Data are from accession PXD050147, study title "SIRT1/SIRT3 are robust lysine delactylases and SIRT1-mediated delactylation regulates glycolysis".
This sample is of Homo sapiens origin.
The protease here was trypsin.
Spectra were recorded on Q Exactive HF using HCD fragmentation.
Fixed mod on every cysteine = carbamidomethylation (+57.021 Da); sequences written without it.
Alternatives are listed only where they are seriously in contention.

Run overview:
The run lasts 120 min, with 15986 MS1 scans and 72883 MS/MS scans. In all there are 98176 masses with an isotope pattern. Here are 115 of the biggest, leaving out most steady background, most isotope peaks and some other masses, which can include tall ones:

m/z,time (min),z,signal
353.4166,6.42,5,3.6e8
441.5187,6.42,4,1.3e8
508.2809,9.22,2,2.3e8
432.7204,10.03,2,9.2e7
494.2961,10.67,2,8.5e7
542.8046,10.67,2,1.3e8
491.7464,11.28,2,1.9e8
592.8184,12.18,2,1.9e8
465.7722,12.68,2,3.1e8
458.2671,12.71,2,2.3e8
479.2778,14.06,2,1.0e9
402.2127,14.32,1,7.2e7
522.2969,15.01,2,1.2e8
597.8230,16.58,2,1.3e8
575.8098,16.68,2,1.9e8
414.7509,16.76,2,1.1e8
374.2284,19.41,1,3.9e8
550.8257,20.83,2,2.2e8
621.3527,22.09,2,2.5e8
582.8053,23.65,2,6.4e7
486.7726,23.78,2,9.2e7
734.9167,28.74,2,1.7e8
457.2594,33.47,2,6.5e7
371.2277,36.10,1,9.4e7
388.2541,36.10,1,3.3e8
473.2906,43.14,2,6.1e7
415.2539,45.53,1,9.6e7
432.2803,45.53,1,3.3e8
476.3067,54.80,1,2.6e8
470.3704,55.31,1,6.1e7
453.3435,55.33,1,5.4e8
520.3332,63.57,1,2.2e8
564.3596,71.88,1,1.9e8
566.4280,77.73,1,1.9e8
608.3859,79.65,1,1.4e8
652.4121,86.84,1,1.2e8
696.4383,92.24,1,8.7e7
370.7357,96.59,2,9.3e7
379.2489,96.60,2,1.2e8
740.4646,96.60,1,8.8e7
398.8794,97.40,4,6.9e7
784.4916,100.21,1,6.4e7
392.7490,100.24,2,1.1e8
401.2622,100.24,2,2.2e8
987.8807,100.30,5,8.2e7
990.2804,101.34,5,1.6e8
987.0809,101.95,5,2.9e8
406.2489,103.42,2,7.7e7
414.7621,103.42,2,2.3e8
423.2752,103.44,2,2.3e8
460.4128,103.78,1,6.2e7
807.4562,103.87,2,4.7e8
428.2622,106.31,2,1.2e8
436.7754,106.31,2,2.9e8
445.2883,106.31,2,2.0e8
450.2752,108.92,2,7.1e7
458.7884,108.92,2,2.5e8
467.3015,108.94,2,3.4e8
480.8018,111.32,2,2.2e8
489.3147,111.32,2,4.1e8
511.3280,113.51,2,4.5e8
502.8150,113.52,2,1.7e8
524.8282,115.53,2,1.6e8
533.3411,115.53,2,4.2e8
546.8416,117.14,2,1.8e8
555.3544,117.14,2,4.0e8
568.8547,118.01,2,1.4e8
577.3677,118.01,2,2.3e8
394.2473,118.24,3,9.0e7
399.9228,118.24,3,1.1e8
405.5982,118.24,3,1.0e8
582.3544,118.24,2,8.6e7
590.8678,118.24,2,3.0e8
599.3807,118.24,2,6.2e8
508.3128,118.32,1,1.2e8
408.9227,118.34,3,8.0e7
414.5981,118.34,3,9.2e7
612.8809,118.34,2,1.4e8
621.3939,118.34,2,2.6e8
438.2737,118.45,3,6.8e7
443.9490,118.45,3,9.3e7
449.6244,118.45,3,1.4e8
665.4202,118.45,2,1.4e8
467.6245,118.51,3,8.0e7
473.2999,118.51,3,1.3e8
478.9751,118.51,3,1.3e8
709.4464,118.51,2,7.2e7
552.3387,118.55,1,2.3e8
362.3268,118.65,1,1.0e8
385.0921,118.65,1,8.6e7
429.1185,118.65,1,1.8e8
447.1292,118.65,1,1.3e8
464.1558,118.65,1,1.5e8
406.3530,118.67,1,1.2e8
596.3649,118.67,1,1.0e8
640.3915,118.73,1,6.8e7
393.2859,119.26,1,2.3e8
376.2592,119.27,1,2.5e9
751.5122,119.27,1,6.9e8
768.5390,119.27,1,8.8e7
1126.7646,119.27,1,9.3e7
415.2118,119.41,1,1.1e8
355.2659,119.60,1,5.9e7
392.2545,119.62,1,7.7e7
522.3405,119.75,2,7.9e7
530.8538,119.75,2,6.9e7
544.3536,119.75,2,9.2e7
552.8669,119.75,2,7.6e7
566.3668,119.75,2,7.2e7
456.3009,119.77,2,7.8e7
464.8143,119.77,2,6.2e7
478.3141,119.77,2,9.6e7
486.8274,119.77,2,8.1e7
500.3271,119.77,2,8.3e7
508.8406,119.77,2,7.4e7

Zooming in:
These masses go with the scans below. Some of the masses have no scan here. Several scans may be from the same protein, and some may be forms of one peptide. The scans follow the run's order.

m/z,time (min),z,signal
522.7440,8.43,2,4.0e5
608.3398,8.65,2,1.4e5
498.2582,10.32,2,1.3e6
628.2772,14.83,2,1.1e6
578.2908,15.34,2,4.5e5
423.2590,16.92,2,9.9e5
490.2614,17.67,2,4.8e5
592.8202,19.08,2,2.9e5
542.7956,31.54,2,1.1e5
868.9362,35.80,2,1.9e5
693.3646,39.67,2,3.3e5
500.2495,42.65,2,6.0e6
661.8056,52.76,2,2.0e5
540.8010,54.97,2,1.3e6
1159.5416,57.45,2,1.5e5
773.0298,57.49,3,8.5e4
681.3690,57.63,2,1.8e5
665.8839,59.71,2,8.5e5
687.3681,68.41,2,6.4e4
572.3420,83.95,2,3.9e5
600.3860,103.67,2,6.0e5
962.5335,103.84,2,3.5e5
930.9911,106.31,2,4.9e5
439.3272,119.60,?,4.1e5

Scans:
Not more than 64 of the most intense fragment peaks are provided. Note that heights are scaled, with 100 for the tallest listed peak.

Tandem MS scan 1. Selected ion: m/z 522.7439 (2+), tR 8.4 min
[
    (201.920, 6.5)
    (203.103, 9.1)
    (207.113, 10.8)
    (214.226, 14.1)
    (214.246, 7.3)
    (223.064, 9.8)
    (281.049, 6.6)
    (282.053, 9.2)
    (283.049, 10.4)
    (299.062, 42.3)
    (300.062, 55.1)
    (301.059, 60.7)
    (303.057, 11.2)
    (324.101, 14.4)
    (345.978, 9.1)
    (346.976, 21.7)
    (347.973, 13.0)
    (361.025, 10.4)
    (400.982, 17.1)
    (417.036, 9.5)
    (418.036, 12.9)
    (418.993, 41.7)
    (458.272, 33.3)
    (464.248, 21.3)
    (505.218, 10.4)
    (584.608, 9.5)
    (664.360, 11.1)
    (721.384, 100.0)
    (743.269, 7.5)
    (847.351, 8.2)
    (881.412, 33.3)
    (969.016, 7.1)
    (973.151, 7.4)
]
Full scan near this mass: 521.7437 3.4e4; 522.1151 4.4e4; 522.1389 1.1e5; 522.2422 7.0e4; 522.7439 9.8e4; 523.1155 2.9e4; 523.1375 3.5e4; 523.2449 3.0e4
Putative IDs:
1) YCGK[Lactyl]TTSR (confidence 90%)
Source protein: Protein AATF (AATF, Q9NY61)
Assigned peaks: y6 = 721.384, y7 = 881.412, y4 = 464.248, b2 = 324.101, y5 = 664.360

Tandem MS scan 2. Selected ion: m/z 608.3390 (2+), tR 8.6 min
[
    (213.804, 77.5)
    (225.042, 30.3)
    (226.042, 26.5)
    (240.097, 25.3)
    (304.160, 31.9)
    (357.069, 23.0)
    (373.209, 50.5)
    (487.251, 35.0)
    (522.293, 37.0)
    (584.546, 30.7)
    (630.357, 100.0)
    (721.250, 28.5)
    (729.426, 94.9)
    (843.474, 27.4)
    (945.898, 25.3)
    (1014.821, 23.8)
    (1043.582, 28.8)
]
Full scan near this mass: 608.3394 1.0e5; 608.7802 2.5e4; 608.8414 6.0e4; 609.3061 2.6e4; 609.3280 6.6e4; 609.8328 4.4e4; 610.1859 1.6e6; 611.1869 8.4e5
Putative IDs:
1) TANK[Lactyl]VTRPEK (confidence 40%)
2) something unlisted (confidence 60%)
Source protein: Negative elongation factor A (NELFA, Q9H3P2), if the peptide is right
Assigned peaks: y5 = 630.357, y6 = 729.426, y3 = 373.209, y8^2+ = 522.293, b4 = 487.251, y8 = 1043.582, b7 = 843.474

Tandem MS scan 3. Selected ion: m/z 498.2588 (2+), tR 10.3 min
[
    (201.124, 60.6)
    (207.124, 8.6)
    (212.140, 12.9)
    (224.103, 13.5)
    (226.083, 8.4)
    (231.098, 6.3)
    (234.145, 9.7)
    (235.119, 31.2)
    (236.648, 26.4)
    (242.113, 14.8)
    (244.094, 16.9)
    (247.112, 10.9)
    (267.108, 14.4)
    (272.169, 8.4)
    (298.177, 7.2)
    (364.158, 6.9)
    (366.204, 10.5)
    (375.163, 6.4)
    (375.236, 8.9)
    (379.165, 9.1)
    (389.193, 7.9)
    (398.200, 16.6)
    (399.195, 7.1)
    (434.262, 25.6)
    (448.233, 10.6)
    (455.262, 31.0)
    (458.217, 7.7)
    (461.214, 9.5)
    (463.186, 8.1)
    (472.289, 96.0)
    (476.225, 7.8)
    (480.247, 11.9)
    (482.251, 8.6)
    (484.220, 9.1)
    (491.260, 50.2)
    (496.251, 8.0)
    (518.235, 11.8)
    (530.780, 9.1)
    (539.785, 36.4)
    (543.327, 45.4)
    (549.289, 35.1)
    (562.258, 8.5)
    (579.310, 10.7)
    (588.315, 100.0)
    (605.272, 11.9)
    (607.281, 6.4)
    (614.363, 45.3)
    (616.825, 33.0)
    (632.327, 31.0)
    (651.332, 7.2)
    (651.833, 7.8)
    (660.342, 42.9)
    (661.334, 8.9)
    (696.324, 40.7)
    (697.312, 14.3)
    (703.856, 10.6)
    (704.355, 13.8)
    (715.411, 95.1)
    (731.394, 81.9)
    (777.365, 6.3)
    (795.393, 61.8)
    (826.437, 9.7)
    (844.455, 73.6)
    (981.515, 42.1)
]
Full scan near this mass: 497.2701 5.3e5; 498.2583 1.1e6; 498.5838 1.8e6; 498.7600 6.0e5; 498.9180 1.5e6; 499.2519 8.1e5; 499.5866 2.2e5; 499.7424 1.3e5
Putative IDs:
1) TVVM[Oxidation]DK[Lactyl]SK (confidence 70%)
2) something unlisted (confidence 30%)
Source protein: Scaffold attachment factor B1 (SAFB, Q15424) (or a close relative), if the peptide is right
Assigned peaks: y6-CH4SO = 731.394, y6 = 795.393, b2 = 201.124, y5 = 696.324, y4 = 549.289, y5-CH4SO = 632.327, y3 = 434.262, y6^2+ = 398.200, y6-CH4SO^2+ = 366.204, y2 = 234.145, b5 = 562.258, y6-H2O^2+ = 389.193

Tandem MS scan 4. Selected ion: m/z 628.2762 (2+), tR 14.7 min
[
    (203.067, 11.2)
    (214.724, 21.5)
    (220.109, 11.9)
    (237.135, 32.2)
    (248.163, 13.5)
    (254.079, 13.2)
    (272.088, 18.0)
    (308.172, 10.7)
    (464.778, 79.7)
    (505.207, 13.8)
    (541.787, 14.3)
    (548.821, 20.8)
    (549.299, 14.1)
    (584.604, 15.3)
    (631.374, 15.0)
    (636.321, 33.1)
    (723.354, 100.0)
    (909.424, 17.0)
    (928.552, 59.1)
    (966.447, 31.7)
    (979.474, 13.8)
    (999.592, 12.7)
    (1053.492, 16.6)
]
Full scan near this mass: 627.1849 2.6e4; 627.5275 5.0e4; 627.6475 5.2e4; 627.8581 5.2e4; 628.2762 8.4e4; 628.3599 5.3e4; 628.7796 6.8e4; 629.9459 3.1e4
Putative IDs:
1) DSSGWSSSK[Lactyl]DK (confidence 85%)
2) something unlisted (confidence 15%)
Source protein: ATP-dependent RNA helicase DDX3X (DDX3X, O00571)
Assigned peaks: y6 = 723.354, y5 = 636.321, y8 = 966.447, b3-H2O = 272.088, y7 = 909.424, y9 = 1053.492, y4 = 549.299, b2 = 203.067

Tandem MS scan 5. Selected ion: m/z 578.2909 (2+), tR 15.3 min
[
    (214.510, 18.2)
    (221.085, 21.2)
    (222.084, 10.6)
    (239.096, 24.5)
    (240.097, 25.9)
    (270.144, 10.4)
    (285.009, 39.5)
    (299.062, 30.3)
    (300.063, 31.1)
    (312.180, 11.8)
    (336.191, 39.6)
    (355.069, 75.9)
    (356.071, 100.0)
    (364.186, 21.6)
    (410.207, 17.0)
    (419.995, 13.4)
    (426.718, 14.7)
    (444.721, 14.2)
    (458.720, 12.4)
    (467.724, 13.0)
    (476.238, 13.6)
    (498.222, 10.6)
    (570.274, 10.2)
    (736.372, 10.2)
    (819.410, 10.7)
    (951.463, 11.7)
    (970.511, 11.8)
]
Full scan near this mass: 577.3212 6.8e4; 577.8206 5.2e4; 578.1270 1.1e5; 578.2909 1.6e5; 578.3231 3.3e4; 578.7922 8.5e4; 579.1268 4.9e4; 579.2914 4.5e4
Putative IDs:
1) K[Lactyl]YKPM[Oxidation]TNVS (confidence 40%)
2) something unlisted (confidence 60%)
Source protein: Negative elongation factor A (NELFA, Q9H3P2), if the peptide is right
Assigned peaks: a2 = 336.191, b2 = 364.186, b6-H2O^2+ = 410.207, b7^2+ = 476.238, b7-NH3^2+ = 467.724, b7 = 951.463, b6-H2O = 819.410, b5 = 736.372

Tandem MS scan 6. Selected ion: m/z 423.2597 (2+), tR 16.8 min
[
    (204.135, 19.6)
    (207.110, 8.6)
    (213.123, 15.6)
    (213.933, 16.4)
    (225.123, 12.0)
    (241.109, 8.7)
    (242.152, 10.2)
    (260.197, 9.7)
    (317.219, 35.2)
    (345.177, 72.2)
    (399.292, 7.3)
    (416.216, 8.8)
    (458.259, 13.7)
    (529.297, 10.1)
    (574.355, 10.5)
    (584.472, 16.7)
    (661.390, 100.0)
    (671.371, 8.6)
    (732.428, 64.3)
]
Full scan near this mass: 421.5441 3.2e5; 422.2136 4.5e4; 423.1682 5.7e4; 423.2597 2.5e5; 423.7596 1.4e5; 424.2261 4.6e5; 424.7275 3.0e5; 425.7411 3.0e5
Putative IDs:
1) LASGK[Lactyl]LGK (confidence 75%)
2) something unlisted (confidence 25%)
Source protein: Protein AATF (AATF, Q9NY61), if the peptide is right
Assigned peaks: y6 = 661.390, int SGK[Lactyl] = 345.177, y7 = 732.428, y3 = 317.219, y2 = 204.135, int SGK[Lactyl]L = 458.259, y5 = 574.355, b5 = 529.297, int ASGK[Lactyl] = 416.216

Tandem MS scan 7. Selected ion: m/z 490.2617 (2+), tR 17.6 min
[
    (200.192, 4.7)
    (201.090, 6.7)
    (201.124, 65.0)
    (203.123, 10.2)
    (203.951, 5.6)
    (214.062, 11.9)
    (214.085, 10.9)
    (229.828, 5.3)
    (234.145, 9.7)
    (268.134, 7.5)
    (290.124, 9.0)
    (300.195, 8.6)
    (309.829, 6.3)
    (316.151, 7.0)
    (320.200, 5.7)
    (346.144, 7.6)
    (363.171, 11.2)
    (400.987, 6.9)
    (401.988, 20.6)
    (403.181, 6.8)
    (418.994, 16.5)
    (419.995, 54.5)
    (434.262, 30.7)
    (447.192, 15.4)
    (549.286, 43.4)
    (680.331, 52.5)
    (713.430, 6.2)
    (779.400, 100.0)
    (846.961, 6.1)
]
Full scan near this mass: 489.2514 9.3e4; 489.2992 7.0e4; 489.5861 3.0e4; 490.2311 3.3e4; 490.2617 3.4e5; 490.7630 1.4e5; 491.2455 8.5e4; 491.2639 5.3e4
Putative IDs:
1) TVVMDK[Lactyl]SK (confidence 75%)
2) something unlisted (confidence 25%)
Source protein: Scaffold attachment factor B1 (SAFB, Q15424) (or a close relative), if the peptide is right
Assigned peaks: y6 = 779.400, b2 = 201.124, y5 = 680.331, y4 = 549.286, y3 = 434.262, int MDK[Lactyl] = 447.192, y2 = 234.145, b3 = 300.195, int VMD = 346.144, int DK[Lactyl] = 316.151, int DK[Lactyl]S = 403.181

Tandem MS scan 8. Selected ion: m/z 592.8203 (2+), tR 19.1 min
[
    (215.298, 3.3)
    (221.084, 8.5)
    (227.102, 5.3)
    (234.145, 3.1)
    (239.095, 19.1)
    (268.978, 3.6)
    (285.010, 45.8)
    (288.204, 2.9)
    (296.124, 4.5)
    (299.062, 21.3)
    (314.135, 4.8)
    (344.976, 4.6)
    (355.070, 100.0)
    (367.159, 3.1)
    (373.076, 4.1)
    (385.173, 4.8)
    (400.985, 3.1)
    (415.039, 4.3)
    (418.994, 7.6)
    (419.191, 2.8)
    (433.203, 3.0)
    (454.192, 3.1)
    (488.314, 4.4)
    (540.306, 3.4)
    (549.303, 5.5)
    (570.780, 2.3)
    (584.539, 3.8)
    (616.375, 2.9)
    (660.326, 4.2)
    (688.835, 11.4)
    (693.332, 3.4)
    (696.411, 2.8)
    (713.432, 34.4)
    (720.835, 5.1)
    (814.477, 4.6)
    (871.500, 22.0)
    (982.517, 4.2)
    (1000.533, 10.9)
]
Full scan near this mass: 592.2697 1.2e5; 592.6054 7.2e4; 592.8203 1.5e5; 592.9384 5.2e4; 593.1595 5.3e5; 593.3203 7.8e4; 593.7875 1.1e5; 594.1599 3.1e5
Putative IDs:
1) SPEGTPQK[Lactyl]IR (confidence 90%)
Source protein: Zinc finger C3HC-type protein 1 (ZC3HC1, Q86WB0)
Assigned peaks: y5 = 713.432, y7 = 871.500, y8 = 1000.533, y9^2+ = 549.303, int PEGT = 385.173, b3 = 314.135, y6 = 814.477, b3-H2O = 296.124, y3 = 488.314, y8-H2O = 982.517, y9-H2O^2+ = 540.306, b5-H2O = 454.192, y4 = 616.375, y2 = 288.204, y5-NH3 = 696.411

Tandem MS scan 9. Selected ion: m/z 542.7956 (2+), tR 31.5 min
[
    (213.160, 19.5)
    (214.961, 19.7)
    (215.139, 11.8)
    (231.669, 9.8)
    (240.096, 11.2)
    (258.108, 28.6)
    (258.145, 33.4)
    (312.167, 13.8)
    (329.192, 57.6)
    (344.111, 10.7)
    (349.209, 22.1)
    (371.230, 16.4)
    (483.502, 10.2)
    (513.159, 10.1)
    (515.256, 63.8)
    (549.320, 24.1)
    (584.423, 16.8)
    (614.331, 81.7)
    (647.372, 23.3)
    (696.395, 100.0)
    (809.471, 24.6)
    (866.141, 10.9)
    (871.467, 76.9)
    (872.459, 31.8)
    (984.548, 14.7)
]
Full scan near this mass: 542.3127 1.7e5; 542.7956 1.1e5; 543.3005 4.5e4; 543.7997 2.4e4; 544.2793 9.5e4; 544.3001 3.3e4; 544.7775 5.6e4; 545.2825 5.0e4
Putative IDs:
1) SSTIFK[Lactyl]TTK (confidence 90%)
Source protein: Nuclear factor of activated T-cells 5 (NFAT5, O94916)
Assigned peaks: y5 = 696.395, b3-H2O = 258.108, y6 = 809.471, y4 = 549.320, y3 = 349.209

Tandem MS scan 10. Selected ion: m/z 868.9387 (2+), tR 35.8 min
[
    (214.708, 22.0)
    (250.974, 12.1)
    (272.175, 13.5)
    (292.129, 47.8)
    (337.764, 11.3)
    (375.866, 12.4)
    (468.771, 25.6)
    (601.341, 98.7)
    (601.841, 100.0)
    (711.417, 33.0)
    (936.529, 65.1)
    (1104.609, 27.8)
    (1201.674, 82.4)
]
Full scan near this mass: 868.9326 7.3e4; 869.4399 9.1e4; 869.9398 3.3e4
Putative IDs:
1) YQEDPPAPQPK[Lactyl]AAPR (confidence 35%)
2) something unlisted (confidence 65%)
Source protein: Tight junction protein 2 (TJP2, Q9UDY2), if the peptide is right
Assigned peaks: y11^2+ isotope = 601.841, y11^2+ = 601.341, y11 = 1201.674, y8 = 936.529, b2 = 292.129, y6 = 711.417, y10 = 1104.609, y8^2+ = 468.771, y2 = 272.175

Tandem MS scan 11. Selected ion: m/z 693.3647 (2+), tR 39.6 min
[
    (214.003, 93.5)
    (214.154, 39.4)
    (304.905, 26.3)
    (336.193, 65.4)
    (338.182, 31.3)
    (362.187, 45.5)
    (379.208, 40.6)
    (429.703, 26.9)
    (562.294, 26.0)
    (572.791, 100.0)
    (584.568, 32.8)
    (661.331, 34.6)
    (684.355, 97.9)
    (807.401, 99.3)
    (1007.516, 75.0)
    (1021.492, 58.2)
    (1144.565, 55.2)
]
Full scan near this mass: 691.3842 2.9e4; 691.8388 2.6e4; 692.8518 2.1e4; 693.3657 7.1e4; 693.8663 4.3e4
Putative IDs:
1) LQHALEDQIYR (confidence 80%)
2) something unlisted (confidence 20%)
Source protein: Nonsense-mediated mRNA decay factor SMG8 (SMG8, Q8ND04), if the peptide is right
Assigned peaks: y9^2+ = 572.791, b7 = 807.401, precursor-H2O^2+ = 684.355, y8 = 1007.516, y9 = 1144.565, b3-NH3 = 362.187, b3 = 379.208, a2 = 214.154, y2 = 338.182, y4-NH3 = 562.294

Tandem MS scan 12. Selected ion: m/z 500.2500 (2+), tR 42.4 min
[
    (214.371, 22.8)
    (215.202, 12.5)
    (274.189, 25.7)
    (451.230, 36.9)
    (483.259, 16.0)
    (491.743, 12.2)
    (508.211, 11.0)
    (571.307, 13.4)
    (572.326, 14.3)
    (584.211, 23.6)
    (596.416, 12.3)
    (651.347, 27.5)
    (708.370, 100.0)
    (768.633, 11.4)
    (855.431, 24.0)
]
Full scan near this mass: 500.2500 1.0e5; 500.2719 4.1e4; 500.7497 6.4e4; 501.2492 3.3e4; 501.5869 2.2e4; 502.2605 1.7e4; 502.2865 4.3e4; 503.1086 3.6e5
Putative IDs:
1) SGFGK[Lactyl]FER (confidence 75%)
2) something unlisted (confidence 25%)
Source protein: ATP-dependent RNA helicase DDX3X (DDX3X, O00571), if the peptide is right
Assigned peaks: y5 = 708.370, y3 = 451.230, y4 = 651.347, y6 = 855.431, precursor-NH3^2+ = 491.743

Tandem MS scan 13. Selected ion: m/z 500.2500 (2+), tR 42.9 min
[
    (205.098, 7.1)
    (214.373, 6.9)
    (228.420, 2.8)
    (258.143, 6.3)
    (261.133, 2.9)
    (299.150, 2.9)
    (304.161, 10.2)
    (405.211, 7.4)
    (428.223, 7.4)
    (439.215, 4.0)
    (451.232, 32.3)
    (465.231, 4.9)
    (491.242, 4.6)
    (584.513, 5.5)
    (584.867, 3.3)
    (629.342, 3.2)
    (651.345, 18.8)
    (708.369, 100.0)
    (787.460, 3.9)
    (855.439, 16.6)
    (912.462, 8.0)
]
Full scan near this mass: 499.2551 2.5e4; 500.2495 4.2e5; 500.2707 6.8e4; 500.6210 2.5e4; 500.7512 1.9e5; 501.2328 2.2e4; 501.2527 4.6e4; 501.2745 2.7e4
Putative IDs:
1) SGFGK[Lactyl]FER (confidence 75%)
2) something unlisted (confidence 25%)
Source protein: ATP-dependent RNA helicase DDX3X (DDX3X, O00571), if the peptide is right
Assigned peaks: y5 = 708.369, y3 = 451.232, y4 = 651.345, y6 = 855.439, y2 = 304.161, y7 = 912.462, int FGK[Lactyl] = 405.211, y6^2+ = 428.223, int GF = 205.098, precursor-H2O^2+ = 491.242

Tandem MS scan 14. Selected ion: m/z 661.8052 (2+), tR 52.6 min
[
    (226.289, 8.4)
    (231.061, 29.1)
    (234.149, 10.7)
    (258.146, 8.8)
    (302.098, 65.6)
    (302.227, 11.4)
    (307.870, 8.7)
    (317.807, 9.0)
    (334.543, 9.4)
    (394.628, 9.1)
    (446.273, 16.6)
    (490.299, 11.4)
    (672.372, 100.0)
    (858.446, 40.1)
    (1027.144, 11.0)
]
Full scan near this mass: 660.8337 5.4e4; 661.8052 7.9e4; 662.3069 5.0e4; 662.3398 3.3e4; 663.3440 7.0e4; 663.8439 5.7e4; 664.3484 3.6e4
Putative IDs:
1) DDAYWPEAK[Lactyl]R (confidence 75%)
2) something unlisted (confidence 25%)
Source protein: Scaffold attachment factor B1 (SAFB, Q15424), if the peptide is right
Assigned peaks: y5 = 672.372, b3 = 302.098, y6 = 858.446, b2 = 231.061, y3 = 446.273

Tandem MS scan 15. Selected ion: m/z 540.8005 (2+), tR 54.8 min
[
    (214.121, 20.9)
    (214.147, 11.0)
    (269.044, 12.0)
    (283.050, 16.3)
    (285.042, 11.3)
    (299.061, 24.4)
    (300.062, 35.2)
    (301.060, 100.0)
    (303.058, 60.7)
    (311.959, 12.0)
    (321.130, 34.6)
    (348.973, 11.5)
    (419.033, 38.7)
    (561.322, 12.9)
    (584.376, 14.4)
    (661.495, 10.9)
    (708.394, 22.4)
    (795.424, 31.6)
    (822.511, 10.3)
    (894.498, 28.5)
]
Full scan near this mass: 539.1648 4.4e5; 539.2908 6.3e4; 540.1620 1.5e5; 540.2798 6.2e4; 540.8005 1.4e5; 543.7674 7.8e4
Putative IDs:
1) SVVSFDK[Lactyl]VK (confidence 80%)
2) SVVSFDKVK[Lactyl] (confidence 10%)
Source protein: Scaffold attachment factor B1 (SAFB, Q15424)
Assigned peaks under the best match: y6 = 795.424, y7 = 894.498, y5 = 708.394, y4 = 561.322

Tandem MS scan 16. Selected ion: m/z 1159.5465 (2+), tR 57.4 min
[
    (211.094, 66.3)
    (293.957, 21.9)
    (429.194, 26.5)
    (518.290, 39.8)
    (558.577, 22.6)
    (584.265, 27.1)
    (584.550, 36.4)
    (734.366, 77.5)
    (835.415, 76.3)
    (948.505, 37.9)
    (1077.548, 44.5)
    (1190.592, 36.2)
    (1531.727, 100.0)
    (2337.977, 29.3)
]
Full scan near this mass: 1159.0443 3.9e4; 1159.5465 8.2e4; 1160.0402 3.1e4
Putative IDs:
1) AIEDEGGNPDEIEITSEGNK[Lactyl]K picked at isotope +1 (confidence 35%)
2) something unlisted (confidence 65%)
Source protein: Scaffold attachment factor B1 (SAFB, Q15424), if the peptide is right
Assigned peaks: y13 = 1531.727, y6 = 734.366, y7 = 835.415, y9 = 1077.548, y4 = 518.290, y8 = 948.505, b4 = 429.194

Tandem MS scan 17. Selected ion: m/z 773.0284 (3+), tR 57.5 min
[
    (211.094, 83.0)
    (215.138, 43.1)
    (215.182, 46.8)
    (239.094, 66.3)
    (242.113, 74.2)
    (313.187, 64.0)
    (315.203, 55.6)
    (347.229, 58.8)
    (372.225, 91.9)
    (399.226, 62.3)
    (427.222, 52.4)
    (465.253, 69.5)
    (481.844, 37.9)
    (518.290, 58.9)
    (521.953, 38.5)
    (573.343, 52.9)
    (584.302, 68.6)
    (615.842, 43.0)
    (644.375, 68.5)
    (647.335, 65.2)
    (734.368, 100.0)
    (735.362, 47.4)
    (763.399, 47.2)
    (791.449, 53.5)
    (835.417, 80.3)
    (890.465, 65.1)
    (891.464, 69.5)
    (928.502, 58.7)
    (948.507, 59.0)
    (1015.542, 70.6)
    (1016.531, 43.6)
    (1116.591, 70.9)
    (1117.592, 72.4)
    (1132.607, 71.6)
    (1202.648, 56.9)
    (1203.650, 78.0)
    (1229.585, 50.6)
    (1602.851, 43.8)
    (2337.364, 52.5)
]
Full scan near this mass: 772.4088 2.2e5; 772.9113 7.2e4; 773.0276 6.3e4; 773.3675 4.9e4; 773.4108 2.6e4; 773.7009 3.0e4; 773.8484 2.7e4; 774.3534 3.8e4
Putative IDs:
1) AIEDEGGNPDEIEITSEGNK[Lactyl]K (confidence 30%)
2) AIEDEGGNPDEIEITSEGNKK[Lactyl] (confidence 10%)
3) something unlisted (confidence 60%)
Source protein: Scaffold attachment factor B1 (SAFB, Q15424), if the peptide is right
Assigned peaks under the best match: y6 = 734.368, y7 = 835.417, y5 = 647.335, y8 = 948.507, y4 = 518.290, y2 = 347.229

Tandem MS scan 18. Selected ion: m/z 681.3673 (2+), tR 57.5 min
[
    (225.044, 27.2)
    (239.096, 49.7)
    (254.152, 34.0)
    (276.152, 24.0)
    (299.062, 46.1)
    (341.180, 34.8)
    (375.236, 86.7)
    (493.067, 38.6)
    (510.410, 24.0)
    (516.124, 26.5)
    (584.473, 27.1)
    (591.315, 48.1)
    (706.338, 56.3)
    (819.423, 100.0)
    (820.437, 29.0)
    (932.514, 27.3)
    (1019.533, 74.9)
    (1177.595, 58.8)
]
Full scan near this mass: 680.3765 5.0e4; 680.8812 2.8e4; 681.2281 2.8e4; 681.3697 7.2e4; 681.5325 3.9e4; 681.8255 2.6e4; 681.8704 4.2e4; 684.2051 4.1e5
Putative IDs:
1) LASASLLDTDK[Lactyl]R (confidence 75%)
2) something unlisted (confidence 25%)
Source protein: Protein AATF (AATF, Q9NY61), if the peptide is right
Assigned peaks: y6 = 819.423, y2 = 375.236, y8 = 1019.533, y10 = 1177.595, y5 = 706.338, y4 = 591.315, b3-H2O = 254.152, y7 = 932.514

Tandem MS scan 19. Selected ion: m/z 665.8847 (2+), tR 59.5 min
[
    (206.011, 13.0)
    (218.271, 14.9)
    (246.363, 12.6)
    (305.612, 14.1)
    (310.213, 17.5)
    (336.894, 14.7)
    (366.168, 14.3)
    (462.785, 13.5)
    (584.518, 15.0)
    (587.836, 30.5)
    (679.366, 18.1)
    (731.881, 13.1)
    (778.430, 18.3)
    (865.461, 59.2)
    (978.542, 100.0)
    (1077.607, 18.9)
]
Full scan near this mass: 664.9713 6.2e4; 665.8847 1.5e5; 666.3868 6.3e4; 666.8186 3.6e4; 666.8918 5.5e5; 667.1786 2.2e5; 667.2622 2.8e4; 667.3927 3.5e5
Putative IDs:
1) GVPVISVK[Lactyl]TSGSK (confidence 55%)
2) GVPVISVKTSGSK[Lactyl] (confidence 15%)
3) something unlisted (confidence 30%)
Source protein: Scaffold attachment factor B1 (SAFB, Q15424), if the peptide is right
Assigned peaks under the best match: y9 = 978.542, y8 = 865.461, y11^2+ = 587.836, y10 = 1077.607, y7 = 778.430, y6 = 679.366, int PVI = 310.213

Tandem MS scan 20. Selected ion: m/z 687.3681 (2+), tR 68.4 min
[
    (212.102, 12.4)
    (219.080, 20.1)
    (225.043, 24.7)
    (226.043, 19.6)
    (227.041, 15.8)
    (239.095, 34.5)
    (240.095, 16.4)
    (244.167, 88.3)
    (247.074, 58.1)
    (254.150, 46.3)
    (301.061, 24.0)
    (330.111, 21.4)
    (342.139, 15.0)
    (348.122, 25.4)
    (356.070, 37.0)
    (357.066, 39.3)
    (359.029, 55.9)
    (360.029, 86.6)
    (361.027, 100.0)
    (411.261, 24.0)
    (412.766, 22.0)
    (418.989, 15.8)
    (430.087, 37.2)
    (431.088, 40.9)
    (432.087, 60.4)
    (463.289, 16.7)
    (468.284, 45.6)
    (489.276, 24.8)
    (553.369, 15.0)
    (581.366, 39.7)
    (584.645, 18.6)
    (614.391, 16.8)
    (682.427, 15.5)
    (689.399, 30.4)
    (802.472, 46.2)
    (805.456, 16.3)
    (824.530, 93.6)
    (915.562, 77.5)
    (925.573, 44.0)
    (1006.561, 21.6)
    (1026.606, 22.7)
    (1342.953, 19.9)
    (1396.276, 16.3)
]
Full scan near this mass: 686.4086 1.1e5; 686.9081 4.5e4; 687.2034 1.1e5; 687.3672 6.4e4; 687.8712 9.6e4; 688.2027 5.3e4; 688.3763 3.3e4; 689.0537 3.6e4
Putative IDs:
1) MDTTTPLK[Lactyl]GIPK (confidence 90%)
Source protein: Negative elongation factor A (NELFA, Q9H3P2)
Assigned peaks: y7 = 824.530, y2 = 244.167, b2 = 247.074, int PLK[Lactyl]G = 468.284, y8 = 925.573, int PLK[Lactyl]GI = 581.366, b3 = 348.122, int PLK[Lactyl] = 411.261, y9 = 1026.606, y7^2+ = 412.766, b3-H2O = 330.111, a2 = 219.080, y5 = 614.391, y8^2+ = 463.289

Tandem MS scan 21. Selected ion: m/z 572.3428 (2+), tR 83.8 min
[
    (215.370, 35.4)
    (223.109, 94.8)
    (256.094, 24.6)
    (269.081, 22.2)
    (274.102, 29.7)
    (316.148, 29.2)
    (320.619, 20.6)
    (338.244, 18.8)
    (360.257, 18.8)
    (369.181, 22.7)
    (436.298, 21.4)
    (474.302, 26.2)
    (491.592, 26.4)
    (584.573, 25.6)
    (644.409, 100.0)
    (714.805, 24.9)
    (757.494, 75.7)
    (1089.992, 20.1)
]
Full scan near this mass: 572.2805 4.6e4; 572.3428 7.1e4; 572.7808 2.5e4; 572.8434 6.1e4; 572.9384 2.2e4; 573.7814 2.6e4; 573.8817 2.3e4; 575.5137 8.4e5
Putative IDs:
1) ADSLLAVVK[Lactyl]R (confidence 40%)
2) something unlisted (confidence 60%)
Source protein: Scaffold attachment factor B1 (SAFB, Q15424) (or a close relative), if the peptide is right
Assigned peaks: y5 = 644.409, y6 = 757.494, b3 = 274.102, int DSL = 316.148, y3 = 474.302, b3-H2O = 256.094, b4-H2O = 369.181

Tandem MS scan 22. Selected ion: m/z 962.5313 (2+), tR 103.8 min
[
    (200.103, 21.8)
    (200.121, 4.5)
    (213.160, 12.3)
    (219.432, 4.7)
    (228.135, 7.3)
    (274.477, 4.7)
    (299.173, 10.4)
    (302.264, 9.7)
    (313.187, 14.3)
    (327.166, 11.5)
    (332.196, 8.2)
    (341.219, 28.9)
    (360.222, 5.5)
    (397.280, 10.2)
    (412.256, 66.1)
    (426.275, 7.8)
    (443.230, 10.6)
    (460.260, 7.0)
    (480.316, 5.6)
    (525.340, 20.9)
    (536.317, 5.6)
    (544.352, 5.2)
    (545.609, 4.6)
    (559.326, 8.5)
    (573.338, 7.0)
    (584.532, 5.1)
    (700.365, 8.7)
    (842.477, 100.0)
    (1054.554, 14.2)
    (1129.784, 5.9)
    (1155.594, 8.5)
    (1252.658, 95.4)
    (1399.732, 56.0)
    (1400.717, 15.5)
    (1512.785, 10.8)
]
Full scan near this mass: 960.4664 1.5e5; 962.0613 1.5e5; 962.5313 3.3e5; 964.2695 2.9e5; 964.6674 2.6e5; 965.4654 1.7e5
Putative IDs:
1) LVQAIFPTPDPAALK[Lactyl]DR (confidence 70%)
2) something unlisted (confidence 30%)
Source protein: Histone acetyltransferase p300 (EP300, Q09472) (or a close relative), if the peptide is right
Assigned peaks: y7 = 842.477, y11 = 1252.658, b4 = 412.256, y12 = 1399.732, b3 = 341.219, int QA = 200.103, b5 = 525.340, int QAI = 313.187, y9 = 1054.554, b2 = 213.160, int FPTP = 443.230, int VQA = 299.173, y12^2+ = 700.365, y10 = 1155.594, int AIF = 332.196, int VQ = 228.135

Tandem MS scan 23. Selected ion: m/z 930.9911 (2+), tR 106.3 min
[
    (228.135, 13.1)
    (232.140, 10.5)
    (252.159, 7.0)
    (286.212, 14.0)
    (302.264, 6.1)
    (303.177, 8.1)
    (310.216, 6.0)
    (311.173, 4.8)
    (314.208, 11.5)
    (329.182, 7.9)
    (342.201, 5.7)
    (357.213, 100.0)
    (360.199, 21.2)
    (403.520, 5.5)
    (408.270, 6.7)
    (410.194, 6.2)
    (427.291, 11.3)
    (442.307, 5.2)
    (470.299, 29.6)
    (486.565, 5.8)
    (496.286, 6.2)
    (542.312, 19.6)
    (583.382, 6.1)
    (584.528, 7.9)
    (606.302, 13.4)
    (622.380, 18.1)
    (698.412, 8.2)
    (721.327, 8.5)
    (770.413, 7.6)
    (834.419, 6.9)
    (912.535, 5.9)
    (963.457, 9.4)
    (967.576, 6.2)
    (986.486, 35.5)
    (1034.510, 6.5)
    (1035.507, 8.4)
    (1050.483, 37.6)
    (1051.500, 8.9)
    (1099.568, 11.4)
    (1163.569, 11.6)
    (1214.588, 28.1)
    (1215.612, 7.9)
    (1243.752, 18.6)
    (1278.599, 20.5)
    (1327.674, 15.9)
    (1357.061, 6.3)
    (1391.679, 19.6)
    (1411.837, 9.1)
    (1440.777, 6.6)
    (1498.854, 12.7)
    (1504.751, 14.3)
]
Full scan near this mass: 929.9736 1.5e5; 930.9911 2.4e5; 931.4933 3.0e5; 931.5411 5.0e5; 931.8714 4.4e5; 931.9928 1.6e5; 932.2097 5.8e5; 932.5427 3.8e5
Putative IDs:
1) GVK[Lactyl]LLDISELDM[Oxidation]VGAGR (confidence 90%)
Source protein: Negative elongation factor A (NELFA, Q9H3P2)
Assigned peaks: b3 = 357.213, y10 = 1050.483, y10-CH4SO = 986.486, b4 = 470.299, y4 = 360.199, y12 = 1278.599, y13 = 1391.679, y14 = 1504.751, int K[Lactyl]L-CO = 286.212, y6 = 606.302, int VGA = 228.135, y11 = 1163.569, int K[Lactyl]L = 314.208, y11-CH4SO = 1099.568, int K[Lactyl]LL = 427.291, y2 = 232.140, y9 = 963.457, y7 = 721.327, b6 = 698.412, y3 = 303.177, y8-CH4SO = 770.413, y8 = 834.419, y14-CH4SO = 1440.777, b5 = 583.382, int LLD = 342.201

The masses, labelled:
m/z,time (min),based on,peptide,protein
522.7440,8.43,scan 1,YCGK[Lactyl]TTSR,AATF
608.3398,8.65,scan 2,TANK[Lactyl]VTRPEK (only a guess),"NELFA, if the peptide is right"
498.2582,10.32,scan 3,TVVM[Oxidation]DK[Lactyl]SK (uncertain),"SAFB (or a close relative), if the peptide is right"
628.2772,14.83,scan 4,DSSGWSSSK[Lactyl]DK,DDX3X
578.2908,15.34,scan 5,K[Lactyl]YKPM[Oxidation]TNVS (only a guess),"NELFA, if the peptide is right"
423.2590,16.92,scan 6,LASGK[Lactyl]LGK (uncertain),"AATF, if the peptide is right"
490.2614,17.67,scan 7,TVVMDK[Lactyl]SK (uncertain),"SAFB (or a close relative), if the peptide is right"
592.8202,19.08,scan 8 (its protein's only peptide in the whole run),SPEGTPQK[Lactyl]IR,ZC3HC1 (rests on one peptide)
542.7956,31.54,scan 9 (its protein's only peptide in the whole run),SSTIFK[Lactyl]TTK,NFAT5 (rests on one peptide)
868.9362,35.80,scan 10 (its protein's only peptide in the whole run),YQEDPPAPQPK[Lactyl]AAPR (only a guess),"TJP2, if the peptide is right (rests on one peptide)"
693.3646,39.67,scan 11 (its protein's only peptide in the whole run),LQHALEDQIYR (uncertain),"SMG8, if the peptide is right (rests on one peptide)"
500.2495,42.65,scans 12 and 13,SGFGK[Lactyl]FER (uncertain),"DDX3X, if the peptide is right"
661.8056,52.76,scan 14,DDAYWPEAK[Lactyl]R (uncertain),"SAFB, if the peptide is right"
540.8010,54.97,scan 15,SVVSFDK[Lactyl]VK (site uncertain),SAFB
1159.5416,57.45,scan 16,AIEDEGGNPDEIEITSEGNK[Lactyl]K picked at isotope +1 (only a guess),"SAFB, if the peptide is right"
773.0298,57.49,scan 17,AIEDEGGNPDEIEITSEGNK[Lactyl]K (only a guess),"SAFB, if the peptide is right"
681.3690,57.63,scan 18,LASASLLDTDK[Lactyl]R (uncertain),"AATF, if the peptide is right"
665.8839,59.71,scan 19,GVPVISVK[Lactyl]TSGSK (uncertain),"SAFB, if the peptide is right"
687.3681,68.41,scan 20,MDTTTPLK[Lactyl]GIPK,NELFA
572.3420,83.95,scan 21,ADSLLAVVK[Lactyl]R (only a guess),"SAFB (or a close relative), if the peptide is right"
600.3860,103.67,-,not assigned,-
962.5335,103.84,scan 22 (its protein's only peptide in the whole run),LVQAIFPTPDPAALK[Lactyl]DR (uncertain),"EP300 (or a close relative), if the peptide is right (rests on one peptide)"
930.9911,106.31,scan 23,GVK[Lactyl]LLDISELDM[Oxidation]VGAGR,NELFA
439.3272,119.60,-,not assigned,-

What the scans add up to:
- Scans 20 and 23: 2 peptides of Negative elongation factor A (NELFA, Q9H3P2). These scans cover residues 208-219 and 253-269 of its 528 residues. Scans 2 and 5 may belong here too.